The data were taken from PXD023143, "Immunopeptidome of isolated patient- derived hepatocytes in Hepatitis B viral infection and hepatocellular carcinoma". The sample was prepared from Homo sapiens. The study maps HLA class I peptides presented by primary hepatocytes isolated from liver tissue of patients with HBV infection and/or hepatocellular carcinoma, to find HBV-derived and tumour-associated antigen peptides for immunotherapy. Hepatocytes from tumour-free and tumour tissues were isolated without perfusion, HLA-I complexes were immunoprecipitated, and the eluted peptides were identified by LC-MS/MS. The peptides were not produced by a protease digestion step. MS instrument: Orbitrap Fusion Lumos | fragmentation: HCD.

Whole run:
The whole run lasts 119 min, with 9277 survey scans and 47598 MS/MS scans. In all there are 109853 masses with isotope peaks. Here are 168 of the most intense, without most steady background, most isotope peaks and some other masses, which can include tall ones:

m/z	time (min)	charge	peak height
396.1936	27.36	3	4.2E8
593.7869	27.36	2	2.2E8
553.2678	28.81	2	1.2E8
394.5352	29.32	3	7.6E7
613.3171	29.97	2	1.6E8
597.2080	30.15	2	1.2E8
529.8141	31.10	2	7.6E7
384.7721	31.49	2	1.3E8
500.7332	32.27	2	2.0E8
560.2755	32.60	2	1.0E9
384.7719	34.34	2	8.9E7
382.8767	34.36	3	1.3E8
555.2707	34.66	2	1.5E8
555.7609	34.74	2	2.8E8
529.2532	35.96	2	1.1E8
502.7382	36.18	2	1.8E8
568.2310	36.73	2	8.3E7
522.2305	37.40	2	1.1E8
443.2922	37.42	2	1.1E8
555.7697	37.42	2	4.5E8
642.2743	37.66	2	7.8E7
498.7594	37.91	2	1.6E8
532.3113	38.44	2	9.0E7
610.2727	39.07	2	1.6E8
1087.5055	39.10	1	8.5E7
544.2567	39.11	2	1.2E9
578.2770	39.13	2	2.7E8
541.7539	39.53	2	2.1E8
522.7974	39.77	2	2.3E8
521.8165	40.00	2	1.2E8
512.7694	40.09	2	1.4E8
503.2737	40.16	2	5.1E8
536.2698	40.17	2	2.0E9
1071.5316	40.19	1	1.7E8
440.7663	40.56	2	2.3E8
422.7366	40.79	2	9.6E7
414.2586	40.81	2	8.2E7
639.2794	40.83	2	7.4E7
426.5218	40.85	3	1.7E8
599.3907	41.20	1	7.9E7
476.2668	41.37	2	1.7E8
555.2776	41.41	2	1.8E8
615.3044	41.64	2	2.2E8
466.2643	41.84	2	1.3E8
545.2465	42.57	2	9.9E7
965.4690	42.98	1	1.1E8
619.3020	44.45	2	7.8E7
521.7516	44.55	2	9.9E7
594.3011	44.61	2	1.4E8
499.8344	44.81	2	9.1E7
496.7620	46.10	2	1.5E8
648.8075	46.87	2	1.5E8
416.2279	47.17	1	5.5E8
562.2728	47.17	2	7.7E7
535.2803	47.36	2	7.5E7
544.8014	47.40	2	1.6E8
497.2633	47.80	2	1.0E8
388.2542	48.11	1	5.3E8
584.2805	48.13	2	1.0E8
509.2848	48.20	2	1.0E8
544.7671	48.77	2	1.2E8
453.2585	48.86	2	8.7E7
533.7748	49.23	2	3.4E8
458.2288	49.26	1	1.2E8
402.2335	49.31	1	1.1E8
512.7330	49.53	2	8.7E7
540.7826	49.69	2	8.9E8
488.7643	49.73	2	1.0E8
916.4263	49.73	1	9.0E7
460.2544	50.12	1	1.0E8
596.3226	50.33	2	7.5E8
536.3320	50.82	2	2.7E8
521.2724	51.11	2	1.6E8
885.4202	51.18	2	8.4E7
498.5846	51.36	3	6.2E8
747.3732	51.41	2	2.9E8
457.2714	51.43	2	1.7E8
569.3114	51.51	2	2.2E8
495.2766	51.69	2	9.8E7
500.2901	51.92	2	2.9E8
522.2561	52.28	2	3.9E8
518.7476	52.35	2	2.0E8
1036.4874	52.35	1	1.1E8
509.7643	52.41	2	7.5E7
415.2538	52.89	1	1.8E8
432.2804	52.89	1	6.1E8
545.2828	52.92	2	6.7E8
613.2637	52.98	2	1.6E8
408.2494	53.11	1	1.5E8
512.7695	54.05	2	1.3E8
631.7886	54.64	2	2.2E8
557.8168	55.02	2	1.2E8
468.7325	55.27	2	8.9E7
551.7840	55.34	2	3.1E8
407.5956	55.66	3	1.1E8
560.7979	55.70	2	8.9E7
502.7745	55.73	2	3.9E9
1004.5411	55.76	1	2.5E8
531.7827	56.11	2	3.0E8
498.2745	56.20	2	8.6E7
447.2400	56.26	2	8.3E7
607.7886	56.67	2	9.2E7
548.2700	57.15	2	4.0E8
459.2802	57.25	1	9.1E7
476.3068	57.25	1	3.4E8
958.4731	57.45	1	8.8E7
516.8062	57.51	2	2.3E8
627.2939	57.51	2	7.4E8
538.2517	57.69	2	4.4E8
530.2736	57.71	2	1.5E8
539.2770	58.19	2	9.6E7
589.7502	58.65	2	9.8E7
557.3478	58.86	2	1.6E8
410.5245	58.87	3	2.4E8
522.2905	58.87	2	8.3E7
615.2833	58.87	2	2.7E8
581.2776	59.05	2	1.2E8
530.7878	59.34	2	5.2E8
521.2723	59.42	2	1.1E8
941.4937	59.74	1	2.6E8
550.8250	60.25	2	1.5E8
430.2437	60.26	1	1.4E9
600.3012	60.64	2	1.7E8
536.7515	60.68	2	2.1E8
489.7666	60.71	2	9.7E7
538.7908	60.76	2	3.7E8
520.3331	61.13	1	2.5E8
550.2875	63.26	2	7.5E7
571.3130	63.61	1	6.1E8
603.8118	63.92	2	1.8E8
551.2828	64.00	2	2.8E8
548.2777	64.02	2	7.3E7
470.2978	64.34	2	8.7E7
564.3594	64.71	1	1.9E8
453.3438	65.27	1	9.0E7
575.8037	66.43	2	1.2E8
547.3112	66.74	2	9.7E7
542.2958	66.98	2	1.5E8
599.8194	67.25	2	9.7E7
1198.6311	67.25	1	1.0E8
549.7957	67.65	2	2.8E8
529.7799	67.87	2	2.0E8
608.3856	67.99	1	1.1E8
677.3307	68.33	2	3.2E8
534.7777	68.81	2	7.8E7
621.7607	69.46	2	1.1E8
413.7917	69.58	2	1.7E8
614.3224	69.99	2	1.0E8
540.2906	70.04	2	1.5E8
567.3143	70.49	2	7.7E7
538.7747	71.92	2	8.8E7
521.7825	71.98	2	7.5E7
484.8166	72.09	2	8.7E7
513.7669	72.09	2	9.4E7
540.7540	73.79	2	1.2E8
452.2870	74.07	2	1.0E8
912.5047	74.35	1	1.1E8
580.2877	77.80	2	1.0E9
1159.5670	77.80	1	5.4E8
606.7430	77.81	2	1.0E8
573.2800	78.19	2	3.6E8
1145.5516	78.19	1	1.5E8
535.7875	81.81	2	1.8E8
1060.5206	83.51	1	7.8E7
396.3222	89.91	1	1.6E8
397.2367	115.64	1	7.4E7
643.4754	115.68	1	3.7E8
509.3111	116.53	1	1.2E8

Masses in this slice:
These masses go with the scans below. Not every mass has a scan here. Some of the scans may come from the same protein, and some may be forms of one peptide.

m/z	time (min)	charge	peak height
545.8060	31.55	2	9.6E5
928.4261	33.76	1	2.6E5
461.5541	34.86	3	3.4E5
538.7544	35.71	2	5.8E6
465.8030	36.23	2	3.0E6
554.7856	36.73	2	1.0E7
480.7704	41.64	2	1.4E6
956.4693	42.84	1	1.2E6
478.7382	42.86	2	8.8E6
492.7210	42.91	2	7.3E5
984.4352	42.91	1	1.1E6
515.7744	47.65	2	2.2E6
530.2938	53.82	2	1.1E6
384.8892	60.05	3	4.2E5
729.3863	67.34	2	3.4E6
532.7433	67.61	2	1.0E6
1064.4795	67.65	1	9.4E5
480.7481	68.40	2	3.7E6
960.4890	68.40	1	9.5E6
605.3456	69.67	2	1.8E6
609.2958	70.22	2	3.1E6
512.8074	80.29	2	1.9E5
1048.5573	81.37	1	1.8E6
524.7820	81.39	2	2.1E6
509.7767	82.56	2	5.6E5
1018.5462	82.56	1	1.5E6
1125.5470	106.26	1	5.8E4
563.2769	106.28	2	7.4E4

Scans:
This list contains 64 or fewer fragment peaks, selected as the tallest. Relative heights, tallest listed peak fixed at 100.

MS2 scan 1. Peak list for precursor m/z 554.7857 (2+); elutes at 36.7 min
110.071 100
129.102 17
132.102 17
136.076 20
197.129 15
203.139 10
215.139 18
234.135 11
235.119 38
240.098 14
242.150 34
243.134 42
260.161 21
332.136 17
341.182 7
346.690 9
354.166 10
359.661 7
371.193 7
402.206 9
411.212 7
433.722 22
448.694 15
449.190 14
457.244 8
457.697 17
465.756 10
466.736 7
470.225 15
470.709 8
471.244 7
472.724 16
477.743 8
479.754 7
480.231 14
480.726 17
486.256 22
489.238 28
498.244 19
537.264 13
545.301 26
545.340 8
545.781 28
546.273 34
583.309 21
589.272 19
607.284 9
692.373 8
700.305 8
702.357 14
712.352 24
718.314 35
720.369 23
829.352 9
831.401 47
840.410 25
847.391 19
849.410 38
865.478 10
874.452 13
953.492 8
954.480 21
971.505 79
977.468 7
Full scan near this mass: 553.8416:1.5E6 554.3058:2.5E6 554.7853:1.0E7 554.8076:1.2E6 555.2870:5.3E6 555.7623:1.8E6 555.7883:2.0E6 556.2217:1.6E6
Likeliest peptide: HPDKEIEQL - 99%
Source protein: Sodium/calcium exchanger 1 (SLC8A1, P32418)
What each peak is: 110.071: Imm-H | 132.102: y1 | 235.119: b2 | 242.150: y2-H2O | 243.134: y2-NH3 | 260.161: y2 | 332.136: b3-H2O | 341.182: int(PDK) | 371.193: y3-H2O | 470.225: int(PDKE) | 477.743: y8-NH3++ | 480.231: b8-H2O++ | 480.726: b8-NH3++ | 486.256: y8++ | 489.238: b8++ | 545.781: p-H2O++ | 546.273: p-NH3++ | 583.309: int(PDKEI) | 589.272: b5-H2O | 607.284: b5 | 692.373: a6 | 702.357: b6-H2O | 712.352: int(PDKEIE) | 720.369: b6 | 831.401: b7-H2O | 849.410: b7 | 874.452: y7 | 953.492: y8-H2O | 954.480: y8-NH3 | 971.505: y8 | 977.468: b8

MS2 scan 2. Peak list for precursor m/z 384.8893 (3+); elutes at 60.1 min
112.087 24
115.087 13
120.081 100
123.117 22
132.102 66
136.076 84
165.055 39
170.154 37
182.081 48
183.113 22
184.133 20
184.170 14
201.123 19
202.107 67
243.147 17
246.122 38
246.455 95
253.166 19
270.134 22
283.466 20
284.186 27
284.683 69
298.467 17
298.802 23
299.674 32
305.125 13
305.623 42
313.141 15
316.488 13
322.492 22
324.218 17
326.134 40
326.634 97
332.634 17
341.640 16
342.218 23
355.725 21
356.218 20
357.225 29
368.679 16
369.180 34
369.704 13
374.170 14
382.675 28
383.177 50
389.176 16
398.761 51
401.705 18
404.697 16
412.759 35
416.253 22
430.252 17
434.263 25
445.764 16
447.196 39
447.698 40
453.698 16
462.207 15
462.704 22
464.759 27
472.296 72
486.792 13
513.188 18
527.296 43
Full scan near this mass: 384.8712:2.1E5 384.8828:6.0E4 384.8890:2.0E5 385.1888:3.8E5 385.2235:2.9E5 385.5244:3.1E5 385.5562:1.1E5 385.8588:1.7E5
Likeliest peptide: VADRRLLFY - 99%
Source protein: Sodium/calcium exchanger 1 (SLC8A1, P32418)
What each peak is: 112.087: Imm-R-NH3 | 120.081: Imm-F | 136.076: Imm-Y | 182.081: y1 | 299.674: b5++ | 356.218: b6++ | 412.759: b7++ | 434.263: y6++ | 527.296: y8++

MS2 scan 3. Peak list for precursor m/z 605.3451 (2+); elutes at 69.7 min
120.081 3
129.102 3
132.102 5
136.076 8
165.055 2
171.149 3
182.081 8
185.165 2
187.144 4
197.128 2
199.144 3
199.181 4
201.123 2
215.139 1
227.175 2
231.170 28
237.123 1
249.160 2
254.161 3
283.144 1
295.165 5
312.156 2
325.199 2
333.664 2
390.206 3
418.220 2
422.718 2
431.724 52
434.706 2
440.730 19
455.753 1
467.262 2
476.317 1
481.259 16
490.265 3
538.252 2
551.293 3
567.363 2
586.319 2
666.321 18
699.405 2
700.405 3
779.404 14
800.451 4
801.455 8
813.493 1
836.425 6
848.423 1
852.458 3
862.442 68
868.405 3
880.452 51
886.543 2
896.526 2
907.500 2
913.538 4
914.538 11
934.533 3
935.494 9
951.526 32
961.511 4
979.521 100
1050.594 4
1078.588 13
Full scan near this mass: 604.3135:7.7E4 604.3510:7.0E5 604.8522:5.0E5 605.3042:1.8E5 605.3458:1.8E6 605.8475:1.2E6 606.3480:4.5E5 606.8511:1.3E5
Likeliest peptide: RPAPEDLTVVL - 99%
Source protein: Coagulation factor XII (F12, P00748)
What each peak is: 132.102: y1 | 171.149: int(VV-CO) | 187.144: int(LT-CO) | 197.128: int(LT-H2O) | 199.144: int(VV) | 201.123: int(TV) | 215.139: int(LT) | 231.170: y2 | 254.161: b2 | 325.199: b3 | 333.664: b6++ | 390.206: b7++ | 431.724: b8-H2O++ | 440.730: b8++ | 481.259: b9-H2O++ | 490.265: b9++ | 551.293: b5 | 666.321: b6 | 779.404: b7 | 852.458: a8 | 862.442: b8-H2O | 880.452: b8 | 951.526: a9 | 961.511: b9-H2O | 979.521: b9 | 1050.594: a10 | 1078.588: b10

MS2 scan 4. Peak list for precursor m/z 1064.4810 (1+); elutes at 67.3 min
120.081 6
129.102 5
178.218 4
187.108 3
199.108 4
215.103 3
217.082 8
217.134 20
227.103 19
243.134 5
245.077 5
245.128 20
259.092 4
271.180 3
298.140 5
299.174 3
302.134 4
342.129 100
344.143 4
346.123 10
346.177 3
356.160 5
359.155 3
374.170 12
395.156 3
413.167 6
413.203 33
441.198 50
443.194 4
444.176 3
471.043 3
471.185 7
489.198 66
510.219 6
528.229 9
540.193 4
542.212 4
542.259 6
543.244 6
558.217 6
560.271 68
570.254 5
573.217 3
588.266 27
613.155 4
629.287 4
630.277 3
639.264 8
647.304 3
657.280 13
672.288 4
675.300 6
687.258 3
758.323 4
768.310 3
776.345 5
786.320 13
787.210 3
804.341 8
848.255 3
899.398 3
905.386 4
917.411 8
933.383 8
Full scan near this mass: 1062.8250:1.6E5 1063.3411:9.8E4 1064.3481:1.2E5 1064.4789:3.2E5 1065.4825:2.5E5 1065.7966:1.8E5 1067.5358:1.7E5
Likeliest peptide: FPEDVSEEL - 99%
Source protein: Radixin (RDX, P35241)
What each peak is: 120.081: Imm-F | 217.134: a2 | 243.134: y2-H2O | 245.128: b2 | 302.134: int(DVS) | 342.129: int(PED) | 344.143: int(EDV) | 346.123: int(SEE) | 346.177: a3 | 374.170: b3 | 441.198: int(PEDV) | 471.185: b4-H2O | 489.198: b4 | 528.229: int(PEDVS) | 560.271: a5 | 570.254: b5-H2O | 588.266: b5 | 647.304: a6 | 675.300: b6 | 776.345: a7 | 804.341: b7 | 899.398: y8-H2O | 905.386: a8 | 917.411: y8 | 933.383: b8

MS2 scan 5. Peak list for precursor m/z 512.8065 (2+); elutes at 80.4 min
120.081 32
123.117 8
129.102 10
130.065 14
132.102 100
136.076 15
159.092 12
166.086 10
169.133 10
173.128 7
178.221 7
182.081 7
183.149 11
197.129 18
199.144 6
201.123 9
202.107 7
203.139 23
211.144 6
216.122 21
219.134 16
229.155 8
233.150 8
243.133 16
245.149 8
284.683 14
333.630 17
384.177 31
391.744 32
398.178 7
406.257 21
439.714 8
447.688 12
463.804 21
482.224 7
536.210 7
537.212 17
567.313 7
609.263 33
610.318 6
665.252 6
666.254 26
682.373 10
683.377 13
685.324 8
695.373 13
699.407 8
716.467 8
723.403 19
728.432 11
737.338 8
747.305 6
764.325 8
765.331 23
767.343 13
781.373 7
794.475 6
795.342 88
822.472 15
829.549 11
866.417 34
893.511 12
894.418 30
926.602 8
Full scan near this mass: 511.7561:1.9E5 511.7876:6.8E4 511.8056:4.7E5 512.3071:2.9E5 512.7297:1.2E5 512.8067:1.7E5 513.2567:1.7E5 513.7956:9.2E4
Likeliest peptide: [-17.0265]-QLQEKLVAL - 90% or YFLVSLVAL - 5%
Source protein: Pleckstrin homology-like domain family B member 1 (PHLDB1, Q86UU1)
What each peak is (best match): 132.102: y1 | 197.129: a2 | 203.139: y2 | 391.744: y7-H2O++ | 482.224: b4 | 610.318: b5 | 723.403: b6 | 794.475: a7 | 822.472: b7 | 893.511: b8

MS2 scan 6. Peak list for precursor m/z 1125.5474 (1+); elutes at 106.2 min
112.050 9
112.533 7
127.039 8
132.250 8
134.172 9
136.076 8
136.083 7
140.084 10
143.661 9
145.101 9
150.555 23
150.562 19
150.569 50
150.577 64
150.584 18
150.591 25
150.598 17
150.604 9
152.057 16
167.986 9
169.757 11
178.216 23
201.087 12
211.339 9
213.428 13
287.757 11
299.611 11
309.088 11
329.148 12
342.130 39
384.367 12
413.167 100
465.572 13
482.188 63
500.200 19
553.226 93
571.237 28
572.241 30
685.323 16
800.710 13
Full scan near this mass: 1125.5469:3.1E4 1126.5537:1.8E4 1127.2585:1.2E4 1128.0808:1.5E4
Likeliest peptide: [-17.0265]-QTEASALLYF - 99%
Source protein: Dedicator of cytokinesis protein 10 (DOCK10, Q96BY6)
What each peak is: 136.076: Imm-Y | 201.087: int(EA) | 329.148: y2 | 342.130: b3 | 413.167: b4 | 482.188: b5-H2O | 500.200: b5 | 553.226: b6-H2O | 571.237: b6

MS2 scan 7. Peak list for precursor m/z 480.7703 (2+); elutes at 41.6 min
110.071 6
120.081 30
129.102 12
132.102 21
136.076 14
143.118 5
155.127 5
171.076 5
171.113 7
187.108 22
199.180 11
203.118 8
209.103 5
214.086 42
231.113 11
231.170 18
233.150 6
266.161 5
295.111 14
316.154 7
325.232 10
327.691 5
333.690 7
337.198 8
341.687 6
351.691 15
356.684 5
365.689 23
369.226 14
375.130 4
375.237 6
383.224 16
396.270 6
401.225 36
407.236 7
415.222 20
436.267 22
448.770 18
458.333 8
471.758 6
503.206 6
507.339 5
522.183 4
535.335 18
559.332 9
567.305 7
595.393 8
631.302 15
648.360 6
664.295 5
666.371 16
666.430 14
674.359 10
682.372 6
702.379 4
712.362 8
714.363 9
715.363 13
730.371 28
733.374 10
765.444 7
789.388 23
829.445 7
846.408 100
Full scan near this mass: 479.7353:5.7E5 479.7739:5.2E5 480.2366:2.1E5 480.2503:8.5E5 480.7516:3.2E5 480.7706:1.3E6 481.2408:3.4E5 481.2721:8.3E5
Likeliest peptide: FM[+15.9949]AHKVVL - 99%
Source protein: Kelch-like ECH-associated protein 1 (KEAP1, Q14145)
What each peak is: 110.071: Imm-H | 120.081: Imm-F | 132.102: y1 | 231.113: b2-CH4SO | 231.170: y2 | 295.111: b2 | 316.154: b5++ | 337.198: int(AHK) | 356.684: b6-H2O++ | 365.689: b6++ | 375.237: y7-CH4SO++ | 407.236: y7++ | 415.222: b7++ | 436.267: int(AHKV) | 448.770: p-CH4SO++ | 458.333: y4 | 503.206: b4 | 567.305: b5-CH4SO | 595.393: y5 | 631.302: b5 | 666.371: b6-CH4SO | 666.430: y6 | 702.379: a6 | 712.362: b6-H2O | 730.371: b6 | 765.444: b7-CH4SO | 829.445: b7

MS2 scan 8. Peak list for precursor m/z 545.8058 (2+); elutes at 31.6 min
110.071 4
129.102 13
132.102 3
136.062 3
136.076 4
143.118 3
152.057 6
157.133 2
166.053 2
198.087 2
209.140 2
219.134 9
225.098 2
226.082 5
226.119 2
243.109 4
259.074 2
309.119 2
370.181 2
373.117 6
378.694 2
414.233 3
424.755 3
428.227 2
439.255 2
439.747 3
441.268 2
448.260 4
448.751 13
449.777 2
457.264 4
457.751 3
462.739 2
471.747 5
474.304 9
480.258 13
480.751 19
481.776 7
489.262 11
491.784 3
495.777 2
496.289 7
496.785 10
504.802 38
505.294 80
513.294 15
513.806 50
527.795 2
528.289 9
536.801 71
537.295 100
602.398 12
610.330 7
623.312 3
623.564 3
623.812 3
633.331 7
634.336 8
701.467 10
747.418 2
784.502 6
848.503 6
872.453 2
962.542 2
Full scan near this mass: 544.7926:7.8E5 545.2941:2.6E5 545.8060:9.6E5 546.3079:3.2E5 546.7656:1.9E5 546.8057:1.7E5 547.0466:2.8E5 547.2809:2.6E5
Likeliest peptide: QNM[+15.9949]VKRVSI - 99%
Source protein: Sorting nexin-9 (SNX9, Q9Y5X1)
What each peak is: 132.102: y1 | 219.134: y2 | 225.098: b2-H2O | 226.082: b2-NH3 | 243.109: b2 | 373.117: b3-NH3 | 378.694: b6-NH3++ | 424.755: y7++ | 428.227: b7-NH3++ | 449.777: y8-CH4SO++ | 471.747: b8-NH3++ | 474.304: y4 | 480.258: b8++ | 481.776: y8++ | 513.806: p-CH4SO++ | 536.801: p-H2O++ | 537.295: p-NH3++ | 602.398: y5 | 701.467: y6 | 784.502: y7-CH4SO | 848.503: y7 | 962.542: y8

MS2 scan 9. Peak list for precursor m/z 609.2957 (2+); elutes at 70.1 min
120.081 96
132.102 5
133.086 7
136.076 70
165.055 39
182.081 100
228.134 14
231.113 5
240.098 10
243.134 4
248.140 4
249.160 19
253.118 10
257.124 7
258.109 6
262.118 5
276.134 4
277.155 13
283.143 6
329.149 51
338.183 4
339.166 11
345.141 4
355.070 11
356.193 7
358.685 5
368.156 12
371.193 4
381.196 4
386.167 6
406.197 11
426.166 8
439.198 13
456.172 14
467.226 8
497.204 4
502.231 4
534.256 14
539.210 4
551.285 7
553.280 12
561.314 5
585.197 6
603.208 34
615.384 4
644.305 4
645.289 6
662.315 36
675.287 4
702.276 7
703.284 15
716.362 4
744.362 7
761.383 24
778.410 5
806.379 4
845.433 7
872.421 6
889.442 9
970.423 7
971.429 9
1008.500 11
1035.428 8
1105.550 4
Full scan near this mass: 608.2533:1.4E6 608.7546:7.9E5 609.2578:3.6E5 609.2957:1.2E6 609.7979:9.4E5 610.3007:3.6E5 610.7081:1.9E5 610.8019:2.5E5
Likeliest peptide: YLEQQVQFY - 99%
Source protein: Sorting nexin-9 (SNX9, Q9Y5X1)
What each peak is: 120.081: Imm-F | 136.076: Imm-Y | 182.081: y1 | 228.134: int(QV) | 240.098: int(EQ-H2O) | 243.134: int(LE) | 248.140: int(QF-CO) | 249.160: a2 | 257.124: int(QQ) | 258.109: int(EQ) | 276.134: int(QF) | 277.155: b2 | 329.149: y2 | 356.193: int(QQV) | 368.156: int(EQQ-H2O) | 371.193: int(LEQ) | 386.167: int(EQQ) | 406.197: b3 | 439.198: y3-H2O | 534.256: b4 | 644.305: b5-H2O | 645.289: b5-NH3 | 662.315: b5 | 744.362: b6-NH3 | 761.383: b6 | 872.421: b7-NH3 | 889.442: b7

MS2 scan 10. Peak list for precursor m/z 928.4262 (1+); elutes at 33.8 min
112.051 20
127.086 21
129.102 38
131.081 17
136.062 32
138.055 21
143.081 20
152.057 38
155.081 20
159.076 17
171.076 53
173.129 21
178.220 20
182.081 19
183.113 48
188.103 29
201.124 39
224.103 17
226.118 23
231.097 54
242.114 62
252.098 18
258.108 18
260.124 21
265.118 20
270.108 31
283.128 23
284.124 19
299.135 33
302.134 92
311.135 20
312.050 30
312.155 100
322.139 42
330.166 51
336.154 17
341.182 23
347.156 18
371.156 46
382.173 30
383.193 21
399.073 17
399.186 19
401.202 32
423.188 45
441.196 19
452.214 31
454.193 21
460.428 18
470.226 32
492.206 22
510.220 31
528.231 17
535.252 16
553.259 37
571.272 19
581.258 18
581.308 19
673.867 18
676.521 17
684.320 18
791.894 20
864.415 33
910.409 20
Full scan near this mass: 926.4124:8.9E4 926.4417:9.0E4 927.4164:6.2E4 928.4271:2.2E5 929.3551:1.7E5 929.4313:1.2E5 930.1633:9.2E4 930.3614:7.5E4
Likeliest peptide: VTEASTGTY - 95%
Source protein: Vascular endothelial growth factor receptor 3 (FLT4, P35916)
What each peak is: 173.129: a2 | 182.081: y1 | 201.124: b2 | 242.114: int(AST-H2O) | 260.124: int(AST) | 265.118: y2-H2O | 283.128: y2 | 284.124: int(TEA-H2O) | 302.134: int(TEA) | 322.139: y3-H2O | 330.166: b3 | 347.156: int(STGT) | 383.193: b4-H2O | 401.202: b4 | 423.188: y4-H2O | 441.196: y4 | 470.226: b5-H2O | 510.220: y5-H2O | 528.231: y5 | 571.272: b6-H2O | 581.258: y6-H2O | 910.409: p-H2O

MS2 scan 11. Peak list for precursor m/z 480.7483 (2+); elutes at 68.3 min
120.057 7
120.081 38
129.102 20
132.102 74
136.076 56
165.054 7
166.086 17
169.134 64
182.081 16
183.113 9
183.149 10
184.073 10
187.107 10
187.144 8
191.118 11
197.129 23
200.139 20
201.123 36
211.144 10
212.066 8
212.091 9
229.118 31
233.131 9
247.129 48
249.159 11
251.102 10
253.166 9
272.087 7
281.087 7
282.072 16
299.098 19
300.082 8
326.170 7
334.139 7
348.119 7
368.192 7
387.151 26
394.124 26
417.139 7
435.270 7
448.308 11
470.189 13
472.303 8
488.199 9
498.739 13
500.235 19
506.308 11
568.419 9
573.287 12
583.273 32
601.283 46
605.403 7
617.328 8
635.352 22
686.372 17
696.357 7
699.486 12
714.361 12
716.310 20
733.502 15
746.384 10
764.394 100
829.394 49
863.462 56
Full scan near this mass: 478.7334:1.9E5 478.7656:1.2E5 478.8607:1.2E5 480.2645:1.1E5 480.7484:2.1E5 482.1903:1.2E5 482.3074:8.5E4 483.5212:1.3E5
Likeliest peptide: LPSSDTLDL - 90%
Source protein: [F-actin]-monooxygenase MICAL3 (MICAL3, Q7RTP6)
What each peak is: 132.102: y1 | 183.149: a2 | 211.144: b2 | 229.118: y2-H2O | 247.129: y2 | 387.151: int(PSSD) | 488.199: int(PSSDT) | 500.235: b5 | 573.287: a6 | 583.273: b6-H2O | 601.283: b6 | 686.372: a7 | 696.357: b7-H2O | 714.361: b7 | 829.394: b8

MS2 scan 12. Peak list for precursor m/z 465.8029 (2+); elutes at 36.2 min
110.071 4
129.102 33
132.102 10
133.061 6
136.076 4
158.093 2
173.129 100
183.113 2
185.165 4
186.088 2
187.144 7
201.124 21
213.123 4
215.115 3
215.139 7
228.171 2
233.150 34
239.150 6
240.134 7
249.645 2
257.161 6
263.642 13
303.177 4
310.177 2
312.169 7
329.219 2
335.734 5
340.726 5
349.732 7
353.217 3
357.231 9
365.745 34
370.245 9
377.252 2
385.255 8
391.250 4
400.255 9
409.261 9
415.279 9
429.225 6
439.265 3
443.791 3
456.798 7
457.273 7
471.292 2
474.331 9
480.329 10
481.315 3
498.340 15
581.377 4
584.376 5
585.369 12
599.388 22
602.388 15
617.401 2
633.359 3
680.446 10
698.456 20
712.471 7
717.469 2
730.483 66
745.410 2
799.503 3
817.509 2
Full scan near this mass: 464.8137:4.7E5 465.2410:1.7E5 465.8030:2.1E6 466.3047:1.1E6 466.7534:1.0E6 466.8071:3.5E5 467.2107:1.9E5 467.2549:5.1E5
Likeliest peptide: TVKQKITL - 99%
Source protein: TNF receptor-associated factor 5 (TRAF5, O00463)
What each peak is: 132.102: y1 | 173.129: a2 | 183.113: b2-H2O | 201.124: b2 | 215.139: y2-H2O | 228.171: int(VK) | 233.150: y2 | 257.161: int(KQ) | 329.219: b3 | 340.726: b6-H2O++ | 349.732: b6++ | 357.231: y6-NH3++ | 365.745: y6++ | 370.245: int(QKI) | 385.255: int(KQK) | 391.250: b7-H2O++ | 400.255: b7++ | 415.279: y7++ | 439.265: b4-H2O | 456.798: p-H2O++ | 457.273: b4 | 471.292: int(QKIT) | 474.331: y4 | 498.340: int(KQKI) | 584.376: y5-H2O | 585.369: b5 | 602.388: y5 | 680.446: b6-H2O | 698.456: b6 | 712.471: y6-H2O | 730.483: y6 | 799.503: b7

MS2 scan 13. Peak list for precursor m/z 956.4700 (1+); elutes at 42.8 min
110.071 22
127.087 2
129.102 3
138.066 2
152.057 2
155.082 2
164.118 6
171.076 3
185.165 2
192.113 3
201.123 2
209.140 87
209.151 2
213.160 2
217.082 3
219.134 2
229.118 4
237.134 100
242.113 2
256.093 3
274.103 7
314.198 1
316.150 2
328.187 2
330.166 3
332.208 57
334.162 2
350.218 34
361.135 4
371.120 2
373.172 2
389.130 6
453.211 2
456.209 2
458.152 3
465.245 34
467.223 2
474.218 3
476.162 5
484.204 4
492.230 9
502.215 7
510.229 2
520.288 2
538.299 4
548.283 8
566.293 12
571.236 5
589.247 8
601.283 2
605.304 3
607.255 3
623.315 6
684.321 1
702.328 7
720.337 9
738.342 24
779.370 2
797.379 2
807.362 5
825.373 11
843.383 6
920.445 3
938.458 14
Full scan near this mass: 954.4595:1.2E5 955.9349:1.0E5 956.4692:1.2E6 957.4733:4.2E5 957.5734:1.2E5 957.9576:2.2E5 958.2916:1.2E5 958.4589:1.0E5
Likeliest peptide: HVIDTGDSL - 99%
Source protein: Vascular endothelial growth factor receptor 3 (FLT4, P35916)
What each peak is: 110.071: Imm-H | 185.165: int(VI-CO) | 201.123: y2-H2O | 209.140: a2 | 213.160: int(VI) | 217.082: int(DT) | 219.134: y2 | 229.118: int(ID) | 237.134: b2 | 256.093: int(DTG-H2O) | 274.103: int(DTG) | 316.150: y3-H2O | 328.187: int(VID) | 330.166: int(IDT) | 334.162: y3 | 350.218: b3 | 361.135: int(TGDS) | 373.172: y4-H2O | 389.130: int(DTGD) | 465.245: b4 | 474.218: y5-H2O | 492.230: y5 | 538.299: a5 | 548.283: b5-H2O | 566.293: b5 | 589.247: y6-H2O | 605.304: b6-H2O | 607.255: y6 | 623.315: b6 | 702.328: y7-H2O | 720.337: y7 | 738.342: b7 | 797.379: a8 | 807.362: b8-H2O | 825.373: b8 | 938.458: p-H2O

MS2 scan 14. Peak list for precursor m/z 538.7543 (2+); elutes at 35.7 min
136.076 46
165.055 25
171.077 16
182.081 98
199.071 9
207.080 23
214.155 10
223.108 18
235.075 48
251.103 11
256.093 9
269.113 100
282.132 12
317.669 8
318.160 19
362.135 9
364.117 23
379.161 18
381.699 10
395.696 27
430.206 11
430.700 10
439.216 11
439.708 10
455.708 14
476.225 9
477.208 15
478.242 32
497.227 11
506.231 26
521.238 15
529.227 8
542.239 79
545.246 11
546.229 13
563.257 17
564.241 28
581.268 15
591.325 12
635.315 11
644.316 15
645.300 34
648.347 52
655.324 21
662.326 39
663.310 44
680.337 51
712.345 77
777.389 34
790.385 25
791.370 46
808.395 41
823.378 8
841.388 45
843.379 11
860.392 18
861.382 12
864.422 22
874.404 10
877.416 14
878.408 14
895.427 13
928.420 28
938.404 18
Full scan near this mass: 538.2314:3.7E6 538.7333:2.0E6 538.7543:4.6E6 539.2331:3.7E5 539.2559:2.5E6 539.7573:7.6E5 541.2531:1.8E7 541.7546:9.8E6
Likeliest peptide: QLDHSVQSY - 99%
Source protein: Dedicator of cytokinesis protein 10 (DOCK10, Q96BY6)
What each peak is: 136.076: Imm-Y | 182.081: y1 | 214.155: a2 | 251.103: y2-H2O | 269.113: y2 | 282.132: b5-H2O++ | 379.161: y3-H2O | 395.696: b7-H2O++ | 439.216: b8-H2O++ | 439.708: b8-NH3++ | 476.225: b4-H2O | 477.208: b4-NH3 | 563.257: b5-H2O | 564.241: b5-NH3 | 581.268: b5 | 662.326: b6-H2O | 663.310: b6-NH3 | 680.337: b6 | 790.385: b7-H2O | 791.370: b7-NH3 | 808.395: b7 | 877.416: b8-H2O | 878.408: b8-NH3 | 895.427: b8

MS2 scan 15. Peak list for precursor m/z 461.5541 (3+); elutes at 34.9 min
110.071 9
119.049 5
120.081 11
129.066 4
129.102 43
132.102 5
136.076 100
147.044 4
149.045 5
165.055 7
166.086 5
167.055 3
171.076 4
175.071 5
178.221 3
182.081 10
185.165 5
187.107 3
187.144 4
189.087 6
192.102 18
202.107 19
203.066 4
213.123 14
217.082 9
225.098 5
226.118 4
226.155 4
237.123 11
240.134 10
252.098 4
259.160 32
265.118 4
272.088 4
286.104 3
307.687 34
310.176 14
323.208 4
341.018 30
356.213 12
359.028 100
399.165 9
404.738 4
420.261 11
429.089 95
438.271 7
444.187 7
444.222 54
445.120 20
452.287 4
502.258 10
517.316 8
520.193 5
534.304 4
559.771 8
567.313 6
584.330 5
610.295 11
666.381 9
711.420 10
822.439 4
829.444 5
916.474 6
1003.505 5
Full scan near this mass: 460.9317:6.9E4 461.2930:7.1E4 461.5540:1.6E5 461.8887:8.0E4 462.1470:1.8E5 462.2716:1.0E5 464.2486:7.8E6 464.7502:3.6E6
Likeliest peptide: YTDSSYVEKKY - 99%
Source protein: Glutathione S-transferase Mu 5 (GSTM5, P46439)
What each peak is: 136.076: Imm-Y | 182.081: y1 | 237.123: a2 | 265.118: b2 | 310.176: y2 | 420.261: y3-H2O | 438.271: y3 | 502.258: y8++ | 559.771: y9++ | 567.313: y4 | 610.295: y10++ | 666.381: y5 | 829.444: y6 | 916.474: y7 | 1003.505: y8

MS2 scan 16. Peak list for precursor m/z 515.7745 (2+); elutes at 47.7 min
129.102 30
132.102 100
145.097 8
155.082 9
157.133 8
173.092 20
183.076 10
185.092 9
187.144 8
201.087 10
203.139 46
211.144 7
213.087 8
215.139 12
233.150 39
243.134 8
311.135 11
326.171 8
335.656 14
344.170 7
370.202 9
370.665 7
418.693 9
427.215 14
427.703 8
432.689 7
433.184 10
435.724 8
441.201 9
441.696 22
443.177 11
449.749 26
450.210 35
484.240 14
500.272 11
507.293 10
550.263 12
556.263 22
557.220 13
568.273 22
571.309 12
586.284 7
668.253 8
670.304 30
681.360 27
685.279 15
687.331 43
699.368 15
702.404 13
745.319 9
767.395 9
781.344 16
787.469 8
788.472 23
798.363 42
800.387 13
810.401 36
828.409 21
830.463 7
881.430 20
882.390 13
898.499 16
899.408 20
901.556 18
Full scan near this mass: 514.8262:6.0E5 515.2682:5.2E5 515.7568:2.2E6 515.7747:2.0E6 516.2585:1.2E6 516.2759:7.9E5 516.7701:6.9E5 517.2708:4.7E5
Likeliest peptide: EAQKELEAL - 99%
Source protein: Vigilin (HDLBP, Q00341)
What each peak is: 132.102: y1 | 173.092: a2 | 183.076: b2-H2O | 201.087: b2 | 203.139: y2 | 311.135: b3-H2O | 500.272: int(KELE) | 568.273: b5-H2O | 586.284: b5 | 681.360: b6-H2O | 699.368: b6 | 702.404: y6 | 810.401: b7-H2O | 828.409: b7 | 830.463: y7 | 881.430: b8-H2O

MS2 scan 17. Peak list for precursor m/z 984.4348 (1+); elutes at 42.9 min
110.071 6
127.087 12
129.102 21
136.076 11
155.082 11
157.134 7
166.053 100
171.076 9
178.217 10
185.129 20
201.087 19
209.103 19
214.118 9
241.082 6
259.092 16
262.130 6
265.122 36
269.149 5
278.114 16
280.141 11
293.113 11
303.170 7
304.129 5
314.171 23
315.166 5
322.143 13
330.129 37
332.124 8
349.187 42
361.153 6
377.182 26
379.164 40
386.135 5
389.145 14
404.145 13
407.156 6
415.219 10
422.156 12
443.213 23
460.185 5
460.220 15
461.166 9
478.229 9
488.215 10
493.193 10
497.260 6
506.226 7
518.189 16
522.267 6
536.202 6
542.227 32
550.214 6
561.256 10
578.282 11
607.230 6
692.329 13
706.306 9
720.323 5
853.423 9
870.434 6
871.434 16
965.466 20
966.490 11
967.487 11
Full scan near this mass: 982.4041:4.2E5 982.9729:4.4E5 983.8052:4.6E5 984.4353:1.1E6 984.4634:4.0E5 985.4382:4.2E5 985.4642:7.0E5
Likeliest peptide: IAEEYGGVM[+15.9949] - 99%
Source protein: Vigilin (HDLBP, Q00341)
What each peak is: 136.076: Imm-Y | 157.134: a2 | 166.053: y1 | 185.129: b2 | 214.118: int(GGV) | 265.122: y2 | 278.114: int(YGG) | 314.171: b3 | 315.166: y4-CH4SO | 322.143: y3 | 330.129: int(AEE) | 361.153: y4-H2O | 377.182: int(YGGV) | 379.164: y4 | 404.145: int(EEY-H2O) | 407.156: int(EYGG) | 415.219: a4 | 422.156: int(EEY) | 443.213: b4 | 478.229: y5-CH4SO | 493.193: int(AEEY) | 542.227: y5 | 692.329: a7 | 720.323: b7

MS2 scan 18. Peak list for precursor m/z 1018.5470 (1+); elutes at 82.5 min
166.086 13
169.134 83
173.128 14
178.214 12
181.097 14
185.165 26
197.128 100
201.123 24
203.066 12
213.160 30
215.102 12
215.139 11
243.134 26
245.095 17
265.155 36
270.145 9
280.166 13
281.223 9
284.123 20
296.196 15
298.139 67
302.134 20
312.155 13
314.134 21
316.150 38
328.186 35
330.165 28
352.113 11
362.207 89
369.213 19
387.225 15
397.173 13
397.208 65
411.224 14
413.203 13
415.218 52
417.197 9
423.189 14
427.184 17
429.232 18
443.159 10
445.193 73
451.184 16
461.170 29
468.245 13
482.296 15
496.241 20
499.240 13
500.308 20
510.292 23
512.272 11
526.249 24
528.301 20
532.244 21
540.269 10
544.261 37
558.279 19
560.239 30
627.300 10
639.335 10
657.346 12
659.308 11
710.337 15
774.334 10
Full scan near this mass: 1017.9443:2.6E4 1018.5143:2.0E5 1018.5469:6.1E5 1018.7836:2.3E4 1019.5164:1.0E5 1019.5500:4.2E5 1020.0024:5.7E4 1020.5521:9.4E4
Likeliest peptide: IVDSLEPVF - 90% or IVTDDLPVF - 5%
Source protein: Periodic tryptophan protein 1 homolog (PWP1, Q13610)
What each peak is (best match): 166.086: y1 | 185.165: a2 | 213.160: b2 | 265.155: y2 | 284.123: int(VDS-H2O) | 298.139: int(DSL-H2O) | 302.134: int(VDS) | 312.155: int(SLE-H2O) | 316.150: int(DSL) | 328.186: b3 | 330.165: int(SLE) | 362.207: y3 | 387.225: a4 | 397.208: b4-H2O | 415.218: b4 | 445.193: int(DSLE) | 500.308: a5 | 510.292: b5-H2O | 528.301: b5 | 639.335: b6-H2O | 657.346: b6
Another precursor seems to contribute: M[+15.9949]PTDVVDLL/1 at m/z 1018.51, with 245.095: b2 | 461.170: b4 | 560.239: b5 | 659.308: b6 | 774.334: b7

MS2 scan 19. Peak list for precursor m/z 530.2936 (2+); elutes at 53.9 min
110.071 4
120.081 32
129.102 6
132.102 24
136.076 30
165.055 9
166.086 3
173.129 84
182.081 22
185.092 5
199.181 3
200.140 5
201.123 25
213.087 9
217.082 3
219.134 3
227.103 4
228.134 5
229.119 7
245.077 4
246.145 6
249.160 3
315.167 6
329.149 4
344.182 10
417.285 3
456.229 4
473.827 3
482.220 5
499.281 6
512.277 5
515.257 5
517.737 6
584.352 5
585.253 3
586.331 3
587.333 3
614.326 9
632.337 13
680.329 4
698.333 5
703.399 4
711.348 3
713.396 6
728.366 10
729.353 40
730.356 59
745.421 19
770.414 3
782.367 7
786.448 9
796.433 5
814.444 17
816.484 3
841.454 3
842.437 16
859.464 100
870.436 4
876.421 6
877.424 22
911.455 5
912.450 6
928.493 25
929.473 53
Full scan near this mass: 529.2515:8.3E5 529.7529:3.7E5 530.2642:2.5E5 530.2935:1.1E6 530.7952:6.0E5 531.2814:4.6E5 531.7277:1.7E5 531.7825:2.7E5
Likeliest peptide: SLNLRETNL - 99%
Source protein: Vimentin (VIM, P08670)
What each peak is: 132.102: y1 | 173.129: a2 | 201.123: b2 | 228.134: y2-H2O | 229.119: y2-NH3 | 246.145: y2 | 315.167: b3 | 456.229: b8-NH3++ | 584.352: b5 | 614.326: y5-H2O | 632.337: y5 | 713.396: b6 | 745.421: y6 | 786.448: a7 | 796.433: b7-H2O | 814.444: b7 | 841.454: y7-H2O | 842.437: y7-NH3 | 859.464: y7 | 911.455: b8-NH3 | 928.493: b8

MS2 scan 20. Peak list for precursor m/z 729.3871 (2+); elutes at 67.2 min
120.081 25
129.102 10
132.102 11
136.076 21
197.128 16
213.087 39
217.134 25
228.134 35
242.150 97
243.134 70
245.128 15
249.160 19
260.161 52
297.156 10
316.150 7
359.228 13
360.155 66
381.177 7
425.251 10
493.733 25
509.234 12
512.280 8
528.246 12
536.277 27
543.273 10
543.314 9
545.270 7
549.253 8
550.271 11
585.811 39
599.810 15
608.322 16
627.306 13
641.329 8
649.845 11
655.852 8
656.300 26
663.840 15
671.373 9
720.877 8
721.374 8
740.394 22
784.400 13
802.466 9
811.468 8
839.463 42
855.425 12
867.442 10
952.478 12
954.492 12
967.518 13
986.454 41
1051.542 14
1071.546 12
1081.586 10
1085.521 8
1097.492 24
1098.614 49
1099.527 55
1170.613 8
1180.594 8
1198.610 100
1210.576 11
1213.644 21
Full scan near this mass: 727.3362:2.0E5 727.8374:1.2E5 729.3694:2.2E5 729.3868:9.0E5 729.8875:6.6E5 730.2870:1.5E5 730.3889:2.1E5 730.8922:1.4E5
Likeliest peptide: FPDPAQKSDIVQL - 99%
Source protein: Vigilin (HDLBP, Q00341)
What each peak is: 120.081: Imm-F | 132.102: y1 | 213.087: int(PD) | 217.134: a2 | 228.134: int(VQ) | 242.150: y2-H2O | 243.134: y2-NH3 | 245.128: b2 | 260.161: y2 | 297.156: int(PAQ) | 316.150: int(SDI) | 359.228: y3 | 360.155: b3 | 381.177: int(PDPA) | 425.251: int(PAQK) | 493.733: b9++ | 509.234: int(PDPAQ) | 512.280: int(PAQKS) | 528.246: b5 | 550.271: b10++ | 599.810: b11++ | 627.306: int(PAQKSD) | 655.852: y12++ | 656.300: b6 | 663.840: b12++ | 720.877: p-NH3++ | 721.374: p-NH3++ M+1 | 784.400: b7 | 802.466: y7 | 986.454: b9 | 1081.586: y10-NH3 | 1098.614: y10 | 1170.613: a11 | 1180.594: b11-H2O | 1198.610: b11 | 1213.644: y11

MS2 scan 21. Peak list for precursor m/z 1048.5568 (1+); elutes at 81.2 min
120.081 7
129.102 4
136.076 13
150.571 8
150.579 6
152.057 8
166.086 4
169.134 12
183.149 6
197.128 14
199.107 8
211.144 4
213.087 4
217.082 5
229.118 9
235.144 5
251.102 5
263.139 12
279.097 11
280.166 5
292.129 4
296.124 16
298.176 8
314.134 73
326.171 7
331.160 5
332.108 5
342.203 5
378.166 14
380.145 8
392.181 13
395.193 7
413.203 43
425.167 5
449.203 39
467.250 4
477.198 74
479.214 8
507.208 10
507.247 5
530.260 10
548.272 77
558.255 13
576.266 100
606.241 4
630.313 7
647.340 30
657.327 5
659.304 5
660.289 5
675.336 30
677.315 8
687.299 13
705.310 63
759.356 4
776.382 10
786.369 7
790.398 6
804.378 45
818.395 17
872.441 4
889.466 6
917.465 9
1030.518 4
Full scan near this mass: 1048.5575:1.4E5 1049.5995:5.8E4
Likeliest peptide: VPTDYVEIL - 99%
Source protein: Sorting nexin-9 (SNX9, Q9Y5X1)
What each peak is: 136.076: Imm-Y | 169.134: a2 | 197.128: b2 | 296.124: int(PTD-H2O) | 298.176: b3 | 314.134: int(PTD) | 342.203: int(VEI) | 378.166: int(DYV) | 380.145: int(TDY) | 392.181: int(YVE) | 395.193: b4-H2O | 413.203: b4 | 477.198: int(PTDY) | 479.214: int(TDYV) | 507.208: int(DYVE) | 548.272: a5 | 558.255: b5-H2O | 576.266: b5 | 647.340: a6 | 657.327: b6-H2O | 675.336: b6 | 705.310: int(PTDYVE) | 776.382: a7 | 786.369: b7-H2O | 804.378: b7 | 889.466: a8 | 917.465: b8

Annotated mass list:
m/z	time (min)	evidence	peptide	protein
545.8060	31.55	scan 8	QNM[+15.9949]VKRVSI	SNX9
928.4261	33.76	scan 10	VTEASTGTY	FLT4
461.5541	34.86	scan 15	YTDSSYVEKKY	GSTM5
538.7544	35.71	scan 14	QLDHSVQSY	DOCK10
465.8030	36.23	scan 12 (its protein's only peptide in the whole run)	TVKQKITL	TRAF5 (rests on one peptide)
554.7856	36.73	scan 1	HPDKEIEQL	SLC8A1
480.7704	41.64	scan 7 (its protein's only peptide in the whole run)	FM[+15.9949]AHKVVL	KEAP1 (rests on one peptide)
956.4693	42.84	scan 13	HVIDTGDSL	FLT4
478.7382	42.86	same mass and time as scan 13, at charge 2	HVIDTGDSL	FLT4
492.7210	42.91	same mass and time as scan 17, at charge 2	IAEEYGGVM[+15.9949]	HDLBP
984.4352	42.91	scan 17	IAEEYGGVM[+15.9949]	HDLBP
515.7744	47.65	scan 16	EAQKELEAL	HDLBP
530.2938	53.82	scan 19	SLNLRETNL	VIM
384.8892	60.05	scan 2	VADRRLLFY	SLC8A1
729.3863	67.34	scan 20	FPDPAQKSDIVQL	HDLBP
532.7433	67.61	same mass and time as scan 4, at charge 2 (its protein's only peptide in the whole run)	FPEDVSEEL	RDX (rests on one peptide)
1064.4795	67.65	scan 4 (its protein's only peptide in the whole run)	FPEDVSEEL	RDX (rests on one peptide)
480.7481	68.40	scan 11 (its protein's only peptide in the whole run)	LPSSDTLDL	MICAL3 (rests on one peptide)
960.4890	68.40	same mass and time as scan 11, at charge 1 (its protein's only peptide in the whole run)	LPSSDTLDL	MICAL3 (rests on one peptide)
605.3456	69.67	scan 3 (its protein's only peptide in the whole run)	RPAPEDLTVVL	F12 (rests on one peptide)
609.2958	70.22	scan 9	YLEQQVQFY	SNX9
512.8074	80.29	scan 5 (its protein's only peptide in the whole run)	[-17.0265]-QLQEKLVAL	PHLDB1 (rests on one peptide)
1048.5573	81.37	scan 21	VPTDYVEIL	SNX9
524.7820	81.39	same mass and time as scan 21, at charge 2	VPTDYVEIL	SNX9
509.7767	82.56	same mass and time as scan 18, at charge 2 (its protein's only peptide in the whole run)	IVDSLEPVF	PWP1 (rests on one peptide)
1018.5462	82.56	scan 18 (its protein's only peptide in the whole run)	IVDSLEPVF	PWP1 (rests on one peptide)
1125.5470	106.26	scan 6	[-17.0265]-QTEASALLYF	DOCK10
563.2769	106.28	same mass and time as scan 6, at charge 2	[-17.0265]-QTEASALLYF	DOCK10

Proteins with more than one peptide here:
- Scans 1 and 2: 2 peptides of Sodium/calcium exchanger 1 (SLC8A1, P32418). These scans cover residues 251-259 and 337-345 of its 973 residues.
- Scans 6 and 14: 2 peptides of Dedicator of cytokinesis protein 10 (DOCK10, Q96BY6). These scans cover residues 940-948 and 1580-1589 of its 2186 residues.
- Scans 8, 9 and 21: 3 peptides of Sorting nexin-9 (SNX9, Q9Y5X1). These scans cover residues 52-60, 535-543 and 570-578 of its 595 residues.
- Scans 10 and 13: 2 peptides of Vascular endothelial growth factor receptor 3 (FLT4, P35916). These scans cover residues 39-47 and 389-397 of its 1363 residues.
- Scans 16, 17 and 20: 3 peptides of Vigilin (HDLBP, Q00341). These scans cover residues 544-556, 785-793 and 826-834 of its 1268 residues.